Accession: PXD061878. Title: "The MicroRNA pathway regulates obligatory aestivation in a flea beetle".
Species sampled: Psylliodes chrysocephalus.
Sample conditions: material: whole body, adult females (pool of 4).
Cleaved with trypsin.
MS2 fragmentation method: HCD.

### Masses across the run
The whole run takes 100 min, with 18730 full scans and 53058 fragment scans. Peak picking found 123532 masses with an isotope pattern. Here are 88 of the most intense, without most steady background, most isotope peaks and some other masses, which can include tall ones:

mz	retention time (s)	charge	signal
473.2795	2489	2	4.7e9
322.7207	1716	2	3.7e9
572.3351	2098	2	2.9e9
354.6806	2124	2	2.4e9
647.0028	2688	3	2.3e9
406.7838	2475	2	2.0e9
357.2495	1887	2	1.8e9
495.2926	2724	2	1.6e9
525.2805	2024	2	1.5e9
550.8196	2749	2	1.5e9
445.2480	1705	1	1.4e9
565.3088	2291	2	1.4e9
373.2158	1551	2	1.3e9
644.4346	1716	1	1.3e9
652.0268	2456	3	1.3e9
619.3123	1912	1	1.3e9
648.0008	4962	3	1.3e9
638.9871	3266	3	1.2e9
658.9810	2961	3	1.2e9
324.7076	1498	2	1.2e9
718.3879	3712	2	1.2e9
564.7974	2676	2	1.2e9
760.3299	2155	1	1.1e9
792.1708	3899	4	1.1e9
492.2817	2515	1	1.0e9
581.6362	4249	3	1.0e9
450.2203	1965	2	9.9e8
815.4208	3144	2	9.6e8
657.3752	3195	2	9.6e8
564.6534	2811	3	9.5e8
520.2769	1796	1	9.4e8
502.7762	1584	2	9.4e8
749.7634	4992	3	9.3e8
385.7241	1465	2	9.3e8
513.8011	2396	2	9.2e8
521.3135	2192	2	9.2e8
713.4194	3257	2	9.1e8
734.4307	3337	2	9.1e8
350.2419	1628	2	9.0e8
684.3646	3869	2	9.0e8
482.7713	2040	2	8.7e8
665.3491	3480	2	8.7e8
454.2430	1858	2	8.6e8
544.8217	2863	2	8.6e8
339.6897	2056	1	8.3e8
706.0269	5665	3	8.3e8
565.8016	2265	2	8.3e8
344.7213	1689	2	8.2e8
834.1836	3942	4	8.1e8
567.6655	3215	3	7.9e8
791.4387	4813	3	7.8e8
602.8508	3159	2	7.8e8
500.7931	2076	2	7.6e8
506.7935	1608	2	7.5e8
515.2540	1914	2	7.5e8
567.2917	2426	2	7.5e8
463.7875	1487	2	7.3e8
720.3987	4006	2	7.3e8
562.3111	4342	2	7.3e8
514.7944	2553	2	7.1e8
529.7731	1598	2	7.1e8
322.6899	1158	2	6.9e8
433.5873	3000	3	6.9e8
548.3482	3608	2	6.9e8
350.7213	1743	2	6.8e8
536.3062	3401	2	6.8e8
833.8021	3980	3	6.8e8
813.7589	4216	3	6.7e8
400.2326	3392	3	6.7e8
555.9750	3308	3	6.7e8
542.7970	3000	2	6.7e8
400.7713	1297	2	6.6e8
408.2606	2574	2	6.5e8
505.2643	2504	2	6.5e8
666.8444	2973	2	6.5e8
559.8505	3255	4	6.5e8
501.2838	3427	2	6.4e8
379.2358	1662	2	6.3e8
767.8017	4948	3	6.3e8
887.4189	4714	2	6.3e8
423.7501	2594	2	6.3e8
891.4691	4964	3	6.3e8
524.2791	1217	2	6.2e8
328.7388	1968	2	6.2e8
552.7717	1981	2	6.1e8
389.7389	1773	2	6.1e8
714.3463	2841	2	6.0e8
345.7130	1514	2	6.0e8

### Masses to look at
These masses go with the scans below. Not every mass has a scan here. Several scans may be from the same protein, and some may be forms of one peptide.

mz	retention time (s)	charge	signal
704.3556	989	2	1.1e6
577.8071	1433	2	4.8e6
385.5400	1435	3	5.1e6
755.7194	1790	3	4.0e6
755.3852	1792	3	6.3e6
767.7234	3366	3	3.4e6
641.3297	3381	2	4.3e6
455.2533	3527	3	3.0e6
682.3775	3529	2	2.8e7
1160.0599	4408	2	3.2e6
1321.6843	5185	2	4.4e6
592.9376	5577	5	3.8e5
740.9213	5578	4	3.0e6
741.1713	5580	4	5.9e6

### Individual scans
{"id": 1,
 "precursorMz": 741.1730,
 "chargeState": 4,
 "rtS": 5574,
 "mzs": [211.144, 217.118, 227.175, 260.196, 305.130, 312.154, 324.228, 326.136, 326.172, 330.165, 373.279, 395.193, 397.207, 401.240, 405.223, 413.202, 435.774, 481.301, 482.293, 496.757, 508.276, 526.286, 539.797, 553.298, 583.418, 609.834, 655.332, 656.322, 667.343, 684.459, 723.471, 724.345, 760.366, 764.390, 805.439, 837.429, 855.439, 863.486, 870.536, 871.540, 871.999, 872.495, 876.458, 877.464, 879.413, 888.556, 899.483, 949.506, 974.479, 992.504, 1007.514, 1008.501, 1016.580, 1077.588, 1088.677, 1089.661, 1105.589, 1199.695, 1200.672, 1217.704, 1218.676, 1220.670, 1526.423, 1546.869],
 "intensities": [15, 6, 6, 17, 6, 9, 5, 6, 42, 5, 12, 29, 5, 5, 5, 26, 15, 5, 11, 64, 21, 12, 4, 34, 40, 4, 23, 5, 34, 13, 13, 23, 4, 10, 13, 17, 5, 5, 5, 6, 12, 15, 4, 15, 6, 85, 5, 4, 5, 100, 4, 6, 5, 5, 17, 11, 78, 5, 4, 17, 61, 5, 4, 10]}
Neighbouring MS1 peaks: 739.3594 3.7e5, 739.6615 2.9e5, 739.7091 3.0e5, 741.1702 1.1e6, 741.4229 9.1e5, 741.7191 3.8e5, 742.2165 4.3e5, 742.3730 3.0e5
Interpretation: LLTHSDPLDLLPVESIESIFGTPLILK via the M+1 peak (99%)
From: GCS light chain (PSYICH_LOCUS11870, A0A9P0D6B0)
Annotated peaks: y2+ = 260.196, y3+ = 373.279, y5+ = 583.418, y6+ = 684.459, y8+ = 888.556, y10+ = 1088.677, y11+ = 1217.704, y14+ = 1546.869, y16++ = 871.999, b2+ = 227.175, b6+ = 667.343, b7+ = 764.390, b8+ = 877.464, b9+ = 992.504, b9++ = 496.757, b10+ = 1105.589, b10++ = 553.298, b11+ = 1218.676, b11++ = 609.834, b16++ = 872.495, y7-H2O+ = 723.471, y8-H2O+ = 870.536, y8-NH3+ = 871.540, y8-H2O++ = 435.774, y11-H2O+ = 1199.695, b9-H2O+ = 974.479, b11-H2O+ = 1200.672, b16-H2O++ = 863.486, a10+ = 1077.588, internal-PL = 211.144, internal-ESI-H2O = 312.154, internal-LLP = 324.228, internal-DPL = 326.172, internal-ESI = 330.165, internal-SDPL = 413.202, internal-PVESI = 526.286, internal-PVESIE = 655.332

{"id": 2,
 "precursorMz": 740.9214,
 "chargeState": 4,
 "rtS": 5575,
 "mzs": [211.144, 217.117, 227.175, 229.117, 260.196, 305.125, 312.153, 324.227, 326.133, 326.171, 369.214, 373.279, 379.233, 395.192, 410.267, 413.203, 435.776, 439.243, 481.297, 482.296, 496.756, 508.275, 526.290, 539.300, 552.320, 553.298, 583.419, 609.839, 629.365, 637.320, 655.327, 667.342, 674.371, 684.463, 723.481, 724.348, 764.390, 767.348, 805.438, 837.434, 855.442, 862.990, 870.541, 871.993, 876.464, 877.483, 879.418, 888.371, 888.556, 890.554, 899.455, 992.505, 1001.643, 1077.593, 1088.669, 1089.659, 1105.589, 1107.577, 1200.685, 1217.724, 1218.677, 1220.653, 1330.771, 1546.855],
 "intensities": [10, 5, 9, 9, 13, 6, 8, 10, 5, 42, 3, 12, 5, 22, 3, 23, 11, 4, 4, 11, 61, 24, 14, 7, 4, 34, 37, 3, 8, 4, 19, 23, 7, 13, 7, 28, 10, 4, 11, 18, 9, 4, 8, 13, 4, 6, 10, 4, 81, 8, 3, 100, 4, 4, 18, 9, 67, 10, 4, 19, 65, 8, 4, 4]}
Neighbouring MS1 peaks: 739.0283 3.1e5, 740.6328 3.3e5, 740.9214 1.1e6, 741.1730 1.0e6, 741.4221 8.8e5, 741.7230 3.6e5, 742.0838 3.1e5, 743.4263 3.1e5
Interpretation: LLTHSDPLDLLPVESIESIFGTPLILK (99%)
From: GCS light chain (PSYICH_LOCUS11870, A0A9P0D6B0)
Annotated peaks: y2+ = 260.196, y3+ = 373.279, y5+ = 583.419, y6+ = 684.463, y8+ = 888.556, y9+ = 1001.643, y10+ = 1088.669, y11+ = 1217.724, y14+ = 1546.855, y16++ = 871.993, b2+ = 227.175, b5+ = 552.320, b6+ = 667.342, b7+ = 764.390, b8+ = 877.483, b8++ = 439.243, b9+ = 992.505, b9++ = 496.756, b10+ = 1105.589, b10++ = 553.298, b11+ = 1218.677, b11++ = 609.839, y7-H2O+ = 723.481, y8-H2O+ = 870.541, y8-H2O++ = 435.776, y16-H2O++ = 862.990, b11-H2O+ = 1200.685, a10+ = 1077.593, internal-PL = 211.144, internal-LD = 229.117, internal-LLP = 324.227, internal-DPL = 326.171, internal-GTPL = 369.214, internal-SDPL = 413.203, internal-PVESI = 526.290, internal-PVESIE = 655.327

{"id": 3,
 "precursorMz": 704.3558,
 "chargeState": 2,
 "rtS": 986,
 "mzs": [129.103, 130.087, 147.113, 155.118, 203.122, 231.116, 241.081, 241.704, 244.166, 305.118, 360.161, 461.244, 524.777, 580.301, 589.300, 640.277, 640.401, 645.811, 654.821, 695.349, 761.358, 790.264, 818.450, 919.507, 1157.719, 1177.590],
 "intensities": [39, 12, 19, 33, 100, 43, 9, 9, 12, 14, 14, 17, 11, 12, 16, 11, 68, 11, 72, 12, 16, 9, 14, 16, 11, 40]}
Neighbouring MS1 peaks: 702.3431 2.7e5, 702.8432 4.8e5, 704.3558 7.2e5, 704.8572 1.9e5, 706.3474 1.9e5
Interpretation: VMEETAKEETIK (95%)
From: Triadin (PSYICH_LOCUS7369, A0A9P0G8C4)
Annotated peaks: y1+ = 147.113, y7+ = 818.450, y8+ = 919.507, y9++ = 524.777, y10+ = 1177.590, y10++ = 589.300, y11++ = 654.821, b2+ = 231.116, b3+ = 360.161, y1-H2O+ = 129.103, y1-NH3+ = 130.087, y10-H2O++ = 580.301, y11-H2O++ = 645.811, a2+ = 203.122, prec-H2O++ = 695.349

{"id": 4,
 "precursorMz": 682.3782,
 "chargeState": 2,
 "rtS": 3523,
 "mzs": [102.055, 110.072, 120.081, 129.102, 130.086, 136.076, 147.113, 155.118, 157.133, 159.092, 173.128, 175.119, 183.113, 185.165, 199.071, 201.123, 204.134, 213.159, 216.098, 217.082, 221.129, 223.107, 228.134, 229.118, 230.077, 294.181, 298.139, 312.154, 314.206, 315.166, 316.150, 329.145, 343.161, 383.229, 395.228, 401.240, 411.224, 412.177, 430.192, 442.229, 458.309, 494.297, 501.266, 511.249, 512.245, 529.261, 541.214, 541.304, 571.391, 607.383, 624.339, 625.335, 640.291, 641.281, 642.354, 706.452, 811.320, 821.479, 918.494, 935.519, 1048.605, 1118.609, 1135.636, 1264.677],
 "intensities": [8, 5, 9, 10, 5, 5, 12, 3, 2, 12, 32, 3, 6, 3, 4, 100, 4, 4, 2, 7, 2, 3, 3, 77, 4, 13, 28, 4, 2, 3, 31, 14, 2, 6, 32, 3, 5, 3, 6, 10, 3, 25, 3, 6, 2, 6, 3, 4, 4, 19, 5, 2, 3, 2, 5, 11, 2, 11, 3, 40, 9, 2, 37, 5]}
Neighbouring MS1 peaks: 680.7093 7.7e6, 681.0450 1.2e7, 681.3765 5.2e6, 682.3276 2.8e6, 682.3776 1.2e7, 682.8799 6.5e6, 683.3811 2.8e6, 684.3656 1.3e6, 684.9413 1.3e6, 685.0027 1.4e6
Interpretation: VESINDVIVTFK (99%)
From: GCS light chain (PSYICH_LOCUS11870, A0A9P0D6B0)
Annotated peaks: y1+ = 147.113, y2+ = 294.181, y3+ = 395.228, y4+ = 494.297, y5+ = 607.383, y6+ = 706.452, y7+ = 821.479, y8+ = 935.519, y9+ = 1048.605, y10+ = 1135.636, y11+ = 1264.677, b2+ = 229.118, b3+ = 316.150, y1-H2O+ = 129.102, y1-NH3+ = 130.086, y8-NH3+ = 918.494, y10-NH3+ = 1118.609, b3-H2O+ = 298.139, b4-H2O+ = 411.224, b6-H2O+ = 640.291, b6-NH3+ = 641.281, a2+ = 201.123, internal-VI-CO = 185.165, internal-ES-H2O = 199.071, internal-VI = 213.159, internal-ES = 217.082, internal-IN = 228.134, internal-ND = 230.077, internal-IVT = 314.206, internal-SIN = 315.166, internal-NDV = 329.145, internal-IND = 343.161, internal-SIND = 430.192, internal-INDV = 442.229, immonium E = 102.055, immonium F = 120.081

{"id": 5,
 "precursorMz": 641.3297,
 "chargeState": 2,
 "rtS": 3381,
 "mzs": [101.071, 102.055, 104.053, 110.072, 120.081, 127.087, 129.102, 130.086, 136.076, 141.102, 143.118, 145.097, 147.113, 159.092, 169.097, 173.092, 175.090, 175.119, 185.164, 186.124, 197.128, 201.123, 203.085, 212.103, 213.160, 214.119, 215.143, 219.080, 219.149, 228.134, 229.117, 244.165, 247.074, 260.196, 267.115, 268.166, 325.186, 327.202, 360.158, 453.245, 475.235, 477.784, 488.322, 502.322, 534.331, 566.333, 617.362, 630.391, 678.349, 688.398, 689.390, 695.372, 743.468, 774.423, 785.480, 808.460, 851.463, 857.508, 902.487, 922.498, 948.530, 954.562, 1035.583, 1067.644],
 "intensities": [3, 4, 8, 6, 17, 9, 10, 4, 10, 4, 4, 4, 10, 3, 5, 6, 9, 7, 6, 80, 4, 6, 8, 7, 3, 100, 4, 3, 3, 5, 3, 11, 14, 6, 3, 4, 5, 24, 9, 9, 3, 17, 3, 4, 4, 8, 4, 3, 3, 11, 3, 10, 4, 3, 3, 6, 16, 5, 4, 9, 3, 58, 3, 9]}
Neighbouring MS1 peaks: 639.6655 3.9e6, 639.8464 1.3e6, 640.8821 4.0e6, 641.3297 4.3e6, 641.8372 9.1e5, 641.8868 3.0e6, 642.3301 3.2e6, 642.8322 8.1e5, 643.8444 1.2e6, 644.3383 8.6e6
Interpretation: MDLAYAEIISR (99%)
From: UBC core domain-containing protein (PSYICH_LOCUS8136, A0A9P0GBR6)
Annotated peaks: y1+ = 175.119, y4+ = 488.322, y5+ = 617.362, y6+ = 688.398, y7+ = 851.463, y8+ = 922.498, y9+ = 1035.583, b2+ = 247.074, b3+ = 360.158, a2+ = 219.080, immonium E = 102.055, immonium M = 104.053, immonium Y = 136.076
Probable second peptide in the scan: NVIPNLQIEIK, charge 2, m/z 640.88; its peaks: y1+ = 147.113, b2+ = 214.119, y2+ = 260.196, b3+ = 327.202, y4+ = 502.322, y6+ = 743.468, y7+ = 857.508, y8+ = 954.562, y9+ = 1067.644

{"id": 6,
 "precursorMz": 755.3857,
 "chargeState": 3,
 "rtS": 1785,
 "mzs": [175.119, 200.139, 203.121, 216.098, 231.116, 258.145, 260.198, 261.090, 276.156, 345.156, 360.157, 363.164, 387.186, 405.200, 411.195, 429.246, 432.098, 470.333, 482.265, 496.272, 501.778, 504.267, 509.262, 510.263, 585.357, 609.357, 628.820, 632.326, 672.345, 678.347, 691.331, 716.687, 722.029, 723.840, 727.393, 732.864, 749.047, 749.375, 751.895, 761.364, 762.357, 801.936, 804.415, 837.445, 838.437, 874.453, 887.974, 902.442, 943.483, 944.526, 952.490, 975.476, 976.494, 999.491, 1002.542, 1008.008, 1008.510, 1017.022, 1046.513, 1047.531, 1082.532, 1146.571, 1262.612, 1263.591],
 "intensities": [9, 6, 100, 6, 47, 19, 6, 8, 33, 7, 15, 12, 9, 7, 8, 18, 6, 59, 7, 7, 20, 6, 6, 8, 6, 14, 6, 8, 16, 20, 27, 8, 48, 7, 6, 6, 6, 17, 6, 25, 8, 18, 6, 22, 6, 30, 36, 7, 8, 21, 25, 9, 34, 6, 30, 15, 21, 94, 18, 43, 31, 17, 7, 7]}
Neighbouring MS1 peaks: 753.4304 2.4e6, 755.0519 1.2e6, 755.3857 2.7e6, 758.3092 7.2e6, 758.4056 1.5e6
Interpretation: VMEETAKEETIKIEQVEEK via the M+1 peak (99%)
From: Triadin (PSYICH_LOCUS7369, A0A9P0G8C4)
Annotated peaks: y2+ = 276.156, y3+ = 405.200, y4+ = 504.267, y5+ = 632.326, y6+ = 761.364, y7+ = 874.453, y8+ = 1002.542, y8++ = 501.778, y13++ = 801.936, y14++ = 837.445, y15++ = 887.974, y16++ = 952.490, y17++ = 1017.022, y17+++ = 678.347, y18++ = 1082.532, y18+++ = 722.029, b2+ = 231.116, b3+ = 360.157, b13++ = 751.895, y2-H2O+ = 258.145, y3-H2O+ = 387.186, y16-H2O++ = 943.483, y17-H2O++ = 1008.008, y17-NH3++ = 1008.510, a2+ = 203.121, prec-H2O+++ = 749.047, prec-NH3+++ = 749.375, internal-AK = 200.139, internal-ME = 261.090

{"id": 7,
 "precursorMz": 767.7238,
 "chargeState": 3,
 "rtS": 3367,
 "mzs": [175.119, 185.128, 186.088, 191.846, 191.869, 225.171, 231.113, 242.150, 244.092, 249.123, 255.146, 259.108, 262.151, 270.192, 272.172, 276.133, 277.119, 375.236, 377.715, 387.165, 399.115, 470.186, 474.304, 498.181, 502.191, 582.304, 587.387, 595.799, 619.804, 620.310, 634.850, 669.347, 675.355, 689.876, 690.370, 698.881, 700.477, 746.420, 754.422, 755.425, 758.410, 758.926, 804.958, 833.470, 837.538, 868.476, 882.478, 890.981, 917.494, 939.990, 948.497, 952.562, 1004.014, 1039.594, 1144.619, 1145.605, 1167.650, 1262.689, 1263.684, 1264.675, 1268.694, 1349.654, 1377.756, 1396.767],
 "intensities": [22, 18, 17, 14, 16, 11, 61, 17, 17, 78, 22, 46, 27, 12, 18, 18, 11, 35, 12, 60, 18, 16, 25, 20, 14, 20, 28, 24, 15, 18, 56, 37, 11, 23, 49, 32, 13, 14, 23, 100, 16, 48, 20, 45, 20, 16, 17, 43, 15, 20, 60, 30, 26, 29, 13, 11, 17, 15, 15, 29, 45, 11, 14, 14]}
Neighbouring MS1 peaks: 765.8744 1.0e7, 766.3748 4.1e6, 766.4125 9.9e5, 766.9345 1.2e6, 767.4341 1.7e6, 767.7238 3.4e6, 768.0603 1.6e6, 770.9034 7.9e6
Interpretation: EFQDN[Deamidated]GVLQTQSDHLLVISR via the M+1 peak (90%)
From: GCS light chain (PSYICH_LOCUS11870, A0A9P0D6B0)
Annotated peaks: y1+ = 175.119, y2+ = 262.151, y3+ = 375.236, y4+ = 474.304, y5+ = 587.387, y6+ = 700.477, y7+ = 837.538, y8+ = 952.562, y9+ = 1039.594, y10+ = 1167.650, y11+ = 1268.694, y11++ = 634.850, y12+ = 1396.767, y12++ = 698.881, y13++ = 755.425, y14++ = 804.958, y15++ = 833.470, y16++ = 890.981, y17++ = 948.497, y18+++ = 675.355, b2+ = 277.119, y12-H2O++ = 689.876, y12-NH3++ = 690.370, y13-H2O++ = 746.420, y16-NH3++ = 882.478, y17-NH3++ = 939.990, y18-NH3++ = 1004.014, b2-H2O+ = 259.108, b3-H2O+ = 387.165, b4-H2O+ = 502.191, a2+ = 249.123, internal-LQ = 242.150, internal-QD = 244.092, internal-FQ = 276.133

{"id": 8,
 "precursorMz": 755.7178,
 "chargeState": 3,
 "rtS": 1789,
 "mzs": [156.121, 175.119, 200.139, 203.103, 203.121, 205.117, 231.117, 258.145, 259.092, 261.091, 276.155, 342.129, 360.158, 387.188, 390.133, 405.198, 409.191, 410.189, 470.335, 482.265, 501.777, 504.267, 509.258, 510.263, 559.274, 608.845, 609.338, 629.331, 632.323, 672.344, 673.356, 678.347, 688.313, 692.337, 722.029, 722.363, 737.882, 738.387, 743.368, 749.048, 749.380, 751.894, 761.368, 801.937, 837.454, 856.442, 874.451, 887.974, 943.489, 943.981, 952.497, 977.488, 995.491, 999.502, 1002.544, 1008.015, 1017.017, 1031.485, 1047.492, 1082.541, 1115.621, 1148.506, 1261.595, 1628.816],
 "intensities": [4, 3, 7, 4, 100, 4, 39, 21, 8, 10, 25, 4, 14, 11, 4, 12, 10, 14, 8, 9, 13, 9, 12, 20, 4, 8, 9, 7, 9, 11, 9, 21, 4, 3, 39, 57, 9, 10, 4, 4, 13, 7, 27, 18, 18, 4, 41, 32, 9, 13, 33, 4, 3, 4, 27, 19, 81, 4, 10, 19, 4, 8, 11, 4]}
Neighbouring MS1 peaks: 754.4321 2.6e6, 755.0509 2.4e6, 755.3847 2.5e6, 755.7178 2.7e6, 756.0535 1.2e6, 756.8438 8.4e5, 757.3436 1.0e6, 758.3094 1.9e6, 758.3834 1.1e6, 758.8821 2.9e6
Interpretation: VMEETAKEETIKIEQVEEK via the M+2 peak (99%)
From: Triadin (PSYICH_LOCUS7369, A0A9P0G8C4)
Annotated peaks: y2+ = 276.155, y3+ = 405.198, y3++ = 203.103, y4+ = 504.267, y5+ = 632.323, y6+ = 761.368, y7+ = 874.451, y8+ = 1002.544, y8++ = 501.777, y9+ = 1115.621, y10++ = 608.845, y11++ = 673.356, y12++ = 737.882, y13++ = 801.937, y14++ = 837.454, y15++ = 887.974, y16++ = 952.497, y17++ = 1017.017, y17+++ = 678.347, y18++ = 1082.541, y18+++ = 722.029, b2+ = 231.117, b3+ = 360.158, b10+ = 1148.506, b11+ = 1261.595, b13++ = 751.894, y2-H2O+ = 258.145, y3-H2O+ = 387.188, y7-H2O+ = 856.442, y16-H2O++ = 943.489, y16-NH3++ = 943.981, y17-H2O++ = 1008.015, a2+ = 203.121, prec-H2O+++ = 749.048, prec-NH3+++ = 749.380, internal-AK = 200.139, internal-EE = 259.092, internal-ME = 261.091, internal-MEE = 390.133, y18+++ iso1 = 722.363, y12++ iso1 = 738.387

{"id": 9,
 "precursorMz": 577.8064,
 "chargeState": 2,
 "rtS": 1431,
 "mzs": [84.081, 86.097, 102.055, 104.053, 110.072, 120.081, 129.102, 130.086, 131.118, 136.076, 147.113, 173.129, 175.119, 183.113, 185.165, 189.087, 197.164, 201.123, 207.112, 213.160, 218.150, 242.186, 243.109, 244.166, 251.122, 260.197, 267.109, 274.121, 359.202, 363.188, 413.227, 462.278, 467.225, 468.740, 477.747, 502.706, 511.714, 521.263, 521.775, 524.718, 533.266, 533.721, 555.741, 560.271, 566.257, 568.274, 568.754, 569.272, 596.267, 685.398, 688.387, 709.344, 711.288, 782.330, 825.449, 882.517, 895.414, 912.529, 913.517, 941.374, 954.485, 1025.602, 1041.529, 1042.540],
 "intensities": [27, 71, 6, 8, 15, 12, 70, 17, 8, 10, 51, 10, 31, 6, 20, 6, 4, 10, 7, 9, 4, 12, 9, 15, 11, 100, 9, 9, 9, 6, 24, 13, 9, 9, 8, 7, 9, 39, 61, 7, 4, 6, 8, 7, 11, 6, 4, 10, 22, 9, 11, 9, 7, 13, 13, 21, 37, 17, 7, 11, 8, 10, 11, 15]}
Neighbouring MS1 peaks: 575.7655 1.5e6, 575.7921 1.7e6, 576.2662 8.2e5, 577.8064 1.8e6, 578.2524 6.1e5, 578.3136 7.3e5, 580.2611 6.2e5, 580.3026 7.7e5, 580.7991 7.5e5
Interpretation: ISEHELADLK (99%)
From: GCS light chain (PSYICH_LOCUS11870, A0A9P0D6B0)
Annotated peaks: y1+ = 147.113, y2+ = 260.197, y6+ = 688.387, y7+ = 825.449, y7++ = 413.227, y8+ = 954.485, y8++ = 477.747, y9+ = 1041.529, y9++ = 521.263, b2+ = 201.123, b4+ = 467.225, b5+ = 596.267, b8+ = 895.414, y1-H2O+ = 129.102, y1-NH3+ = 130.086, y2-H2O+ = 242.186, y8-H2O++ = 468.740, b2-H2O+ = 183.113, a2+ = 173.129, a5+ = 568.274, internal-EH = 267.109, immonium K-NH3 = 84.081, immonium L/I = 86.097, immonium E = 102.055, immonium H = 110.072, y9+ iso1 = 1042.540

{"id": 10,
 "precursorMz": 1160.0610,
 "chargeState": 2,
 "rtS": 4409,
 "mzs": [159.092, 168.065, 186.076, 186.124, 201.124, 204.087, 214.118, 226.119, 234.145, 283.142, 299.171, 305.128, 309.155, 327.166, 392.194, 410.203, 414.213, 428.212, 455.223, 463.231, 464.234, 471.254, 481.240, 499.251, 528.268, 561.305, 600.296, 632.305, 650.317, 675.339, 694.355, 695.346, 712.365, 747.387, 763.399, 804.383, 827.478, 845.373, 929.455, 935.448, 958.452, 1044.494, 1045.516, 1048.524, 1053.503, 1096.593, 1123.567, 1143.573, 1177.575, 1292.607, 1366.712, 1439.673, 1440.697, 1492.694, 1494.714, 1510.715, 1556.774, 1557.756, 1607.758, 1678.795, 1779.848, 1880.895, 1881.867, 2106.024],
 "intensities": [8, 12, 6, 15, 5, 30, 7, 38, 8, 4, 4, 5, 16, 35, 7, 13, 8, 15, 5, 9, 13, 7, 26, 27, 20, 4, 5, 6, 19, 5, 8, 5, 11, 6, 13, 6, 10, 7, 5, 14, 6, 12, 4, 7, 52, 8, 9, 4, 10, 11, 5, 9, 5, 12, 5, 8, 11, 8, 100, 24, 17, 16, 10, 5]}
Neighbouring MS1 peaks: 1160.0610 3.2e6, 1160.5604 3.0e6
Interpretation: NVPQTTAPAFDELGDIWTESK (99%)
From: Triadin (PSYICH_LOCUS7369, A0A9P0G8C4)
Annotated peaks: y2+ = 234.145, y4+ = 464.234, y5+ = 650.317, y6+ = 763.399, y8+ = 935.448, y9+ = 1048.524, y10+ = 1177.575, y11+ = 1292.607, y12+ = 1439.673, y13+ = 1510.715, y14+ = 1607.758, y14++ = 804.383, y15+ = 1678.795, y16+ = 1779.848, y17+ = 1880.895, y19+ = 2106.024, y19++ = 1053.503, b2+ = 214.118, b7+ = 712.365, y5-H2O+ = 632.305, y13-H2O+ = 1492.694, y19-H2O++ = 1044.494, b7-H2O+ = 694.355, a2+ = 186.124, internal-PQ = 226.119, internal-PQT-H2O = 309.155, internal-PQT = 327.166, internal-PQTT = 428.212, internal-PQTTA = 499.251, immonium W = 159.092

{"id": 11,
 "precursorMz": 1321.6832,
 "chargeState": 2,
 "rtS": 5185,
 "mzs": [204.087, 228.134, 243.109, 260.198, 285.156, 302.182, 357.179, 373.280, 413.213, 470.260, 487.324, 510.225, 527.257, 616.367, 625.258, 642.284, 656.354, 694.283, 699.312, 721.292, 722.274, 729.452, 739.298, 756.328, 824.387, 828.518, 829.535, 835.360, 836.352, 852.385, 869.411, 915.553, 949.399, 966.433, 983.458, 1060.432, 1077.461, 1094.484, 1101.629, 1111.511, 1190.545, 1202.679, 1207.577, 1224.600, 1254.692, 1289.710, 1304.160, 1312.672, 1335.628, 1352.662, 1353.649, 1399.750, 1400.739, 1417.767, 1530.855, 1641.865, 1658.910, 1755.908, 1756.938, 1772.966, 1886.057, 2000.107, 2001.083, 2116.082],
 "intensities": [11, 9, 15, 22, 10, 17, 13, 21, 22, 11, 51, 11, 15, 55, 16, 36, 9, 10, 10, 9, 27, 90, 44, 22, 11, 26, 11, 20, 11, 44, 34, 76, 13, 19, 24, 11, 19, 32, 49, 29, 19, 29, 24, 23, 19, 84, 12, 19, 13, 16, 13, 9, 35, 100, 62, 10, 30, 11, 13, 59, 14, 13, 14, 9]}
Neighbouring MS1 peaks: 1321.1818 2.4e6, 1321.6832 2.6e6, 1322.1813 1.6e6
Interpretation: IGNQNDNLNQIQSTWSVLENLIK via the M+1 peak (99%)
From: GCS light chain (PSYICH_LOCUS11870, A0A9P0D6B0)
Annotated peaks: y2+ = 260.198, y3+ = 373.280, y4+ = 487.324, y5+ = 616.367, y6+ = 729.452, y7+ = 828.518, y8+ = 915.553, y9+ = 1101.629, y10+ = 1202.679, y11+ = 1289.710, y12+ = 1417.767, y13+ = 1530.855, y14+ = 1658.910, y15+ = 1772.966, y16+ = 1886.057, b3+ = 285.156, b4+ = 413.213, b5+ = 527.257, b6+ = 642.284, b7+ = 756.328, b8+ = 869.411, b9+ = 983.458, b10+ = 1111.511, b11+ = 1224.600, b12+ = 1352.662, y12-H2O+ = 1399.750, y12-NH3+ = 1400.739, b5-NH3+ = 510.225, b6-NH3+ = 625.258, b7-NH3+ = 739.298, b8-NH3+ = 852.385, b9-NH3+ = 966.433, b10-NH3+ = 1094.484, b11-NH3+ = 1207.577, b12-NH3+ = 1335.628, prec-NH3++ = 1312.672, internal-NL = 228.134, internal-NQ = 243.109, internal-LEN = 357.179, internal-LENL = 470.260

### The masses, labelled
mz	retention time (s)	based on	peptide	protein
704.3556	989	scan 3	VMEETAKEETIK	Triadin (A0A9P0G8C4)
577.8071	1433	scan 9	ISEHELADLK	GCS light chain (A0A9P0D6B0)
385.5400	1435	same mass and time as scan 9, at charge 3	ISEHELADLK	GCS light chain (A0A9P0D6B0)
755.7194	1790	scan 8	VMEETAKEETIKIEQVEEK via the M+2 peak	Triadin (A0A9P0G8C4)
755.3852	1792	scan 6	VMEETAKEETIKIEQVEEK via the M+1 peak	Triadin (A0A9P0G8C4)
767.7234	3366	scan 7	EFQDN[Deamidated]GVLQTQSDHLLVISR via the M+1 peak	GCS light chain (A0A9P0D6B0)
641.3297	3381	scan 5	MDLAYAEIISR	UBC core domain-containing protein (A0A9P0GBR6)
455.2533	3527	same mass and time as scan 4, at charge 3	VESINDVIVTFK	GCS light chain (A0A9P0D6B0)
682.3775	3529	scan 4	VESINDVIVTFK	GCS light chain (A0A9P0D6B0)
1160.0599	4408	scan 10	NVPQTTAPAFDELGDIWTESK	Triadin (A0A9P0G8C4)
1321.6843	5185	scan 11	IGNQNDNLNQIQSTWSVLENLIK via the M+1 peak	GCS light chain (A0A9P0D6B0)
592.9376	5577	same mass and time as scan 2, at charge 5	LLTHSDPLDLLPVESIESIFGTPLILK	GCS light chain (A0A9P0D6B0)
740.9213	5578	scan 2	LLTHSDPLDLLPVESIESIFGTPLILK	GCS light chain (A0A9P0D6B0)
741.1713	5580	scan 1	LLTHSDPLDLLPVESIESIFGTPLILK via the M+1 peak	GCS light chain (A0A9P0D6B0)

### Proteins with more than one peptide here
- Scans 1, 2, 4, 7, 9 and 11: 5 peptides of GCS light chain (PSYICH_LOCUS11870, A0A9P0D6B0). These scans cover residues 51-70, 77-86, 114-125, 128-150 and 206-232 of its 259 residues.
- Scans 3, 6, 8 and 10: 3 peptides of Triadin (PSYICH_LOCUS7369, A0A9P0G8C4). These scans cover residues 223-241 and 289-309 of its 323 residues.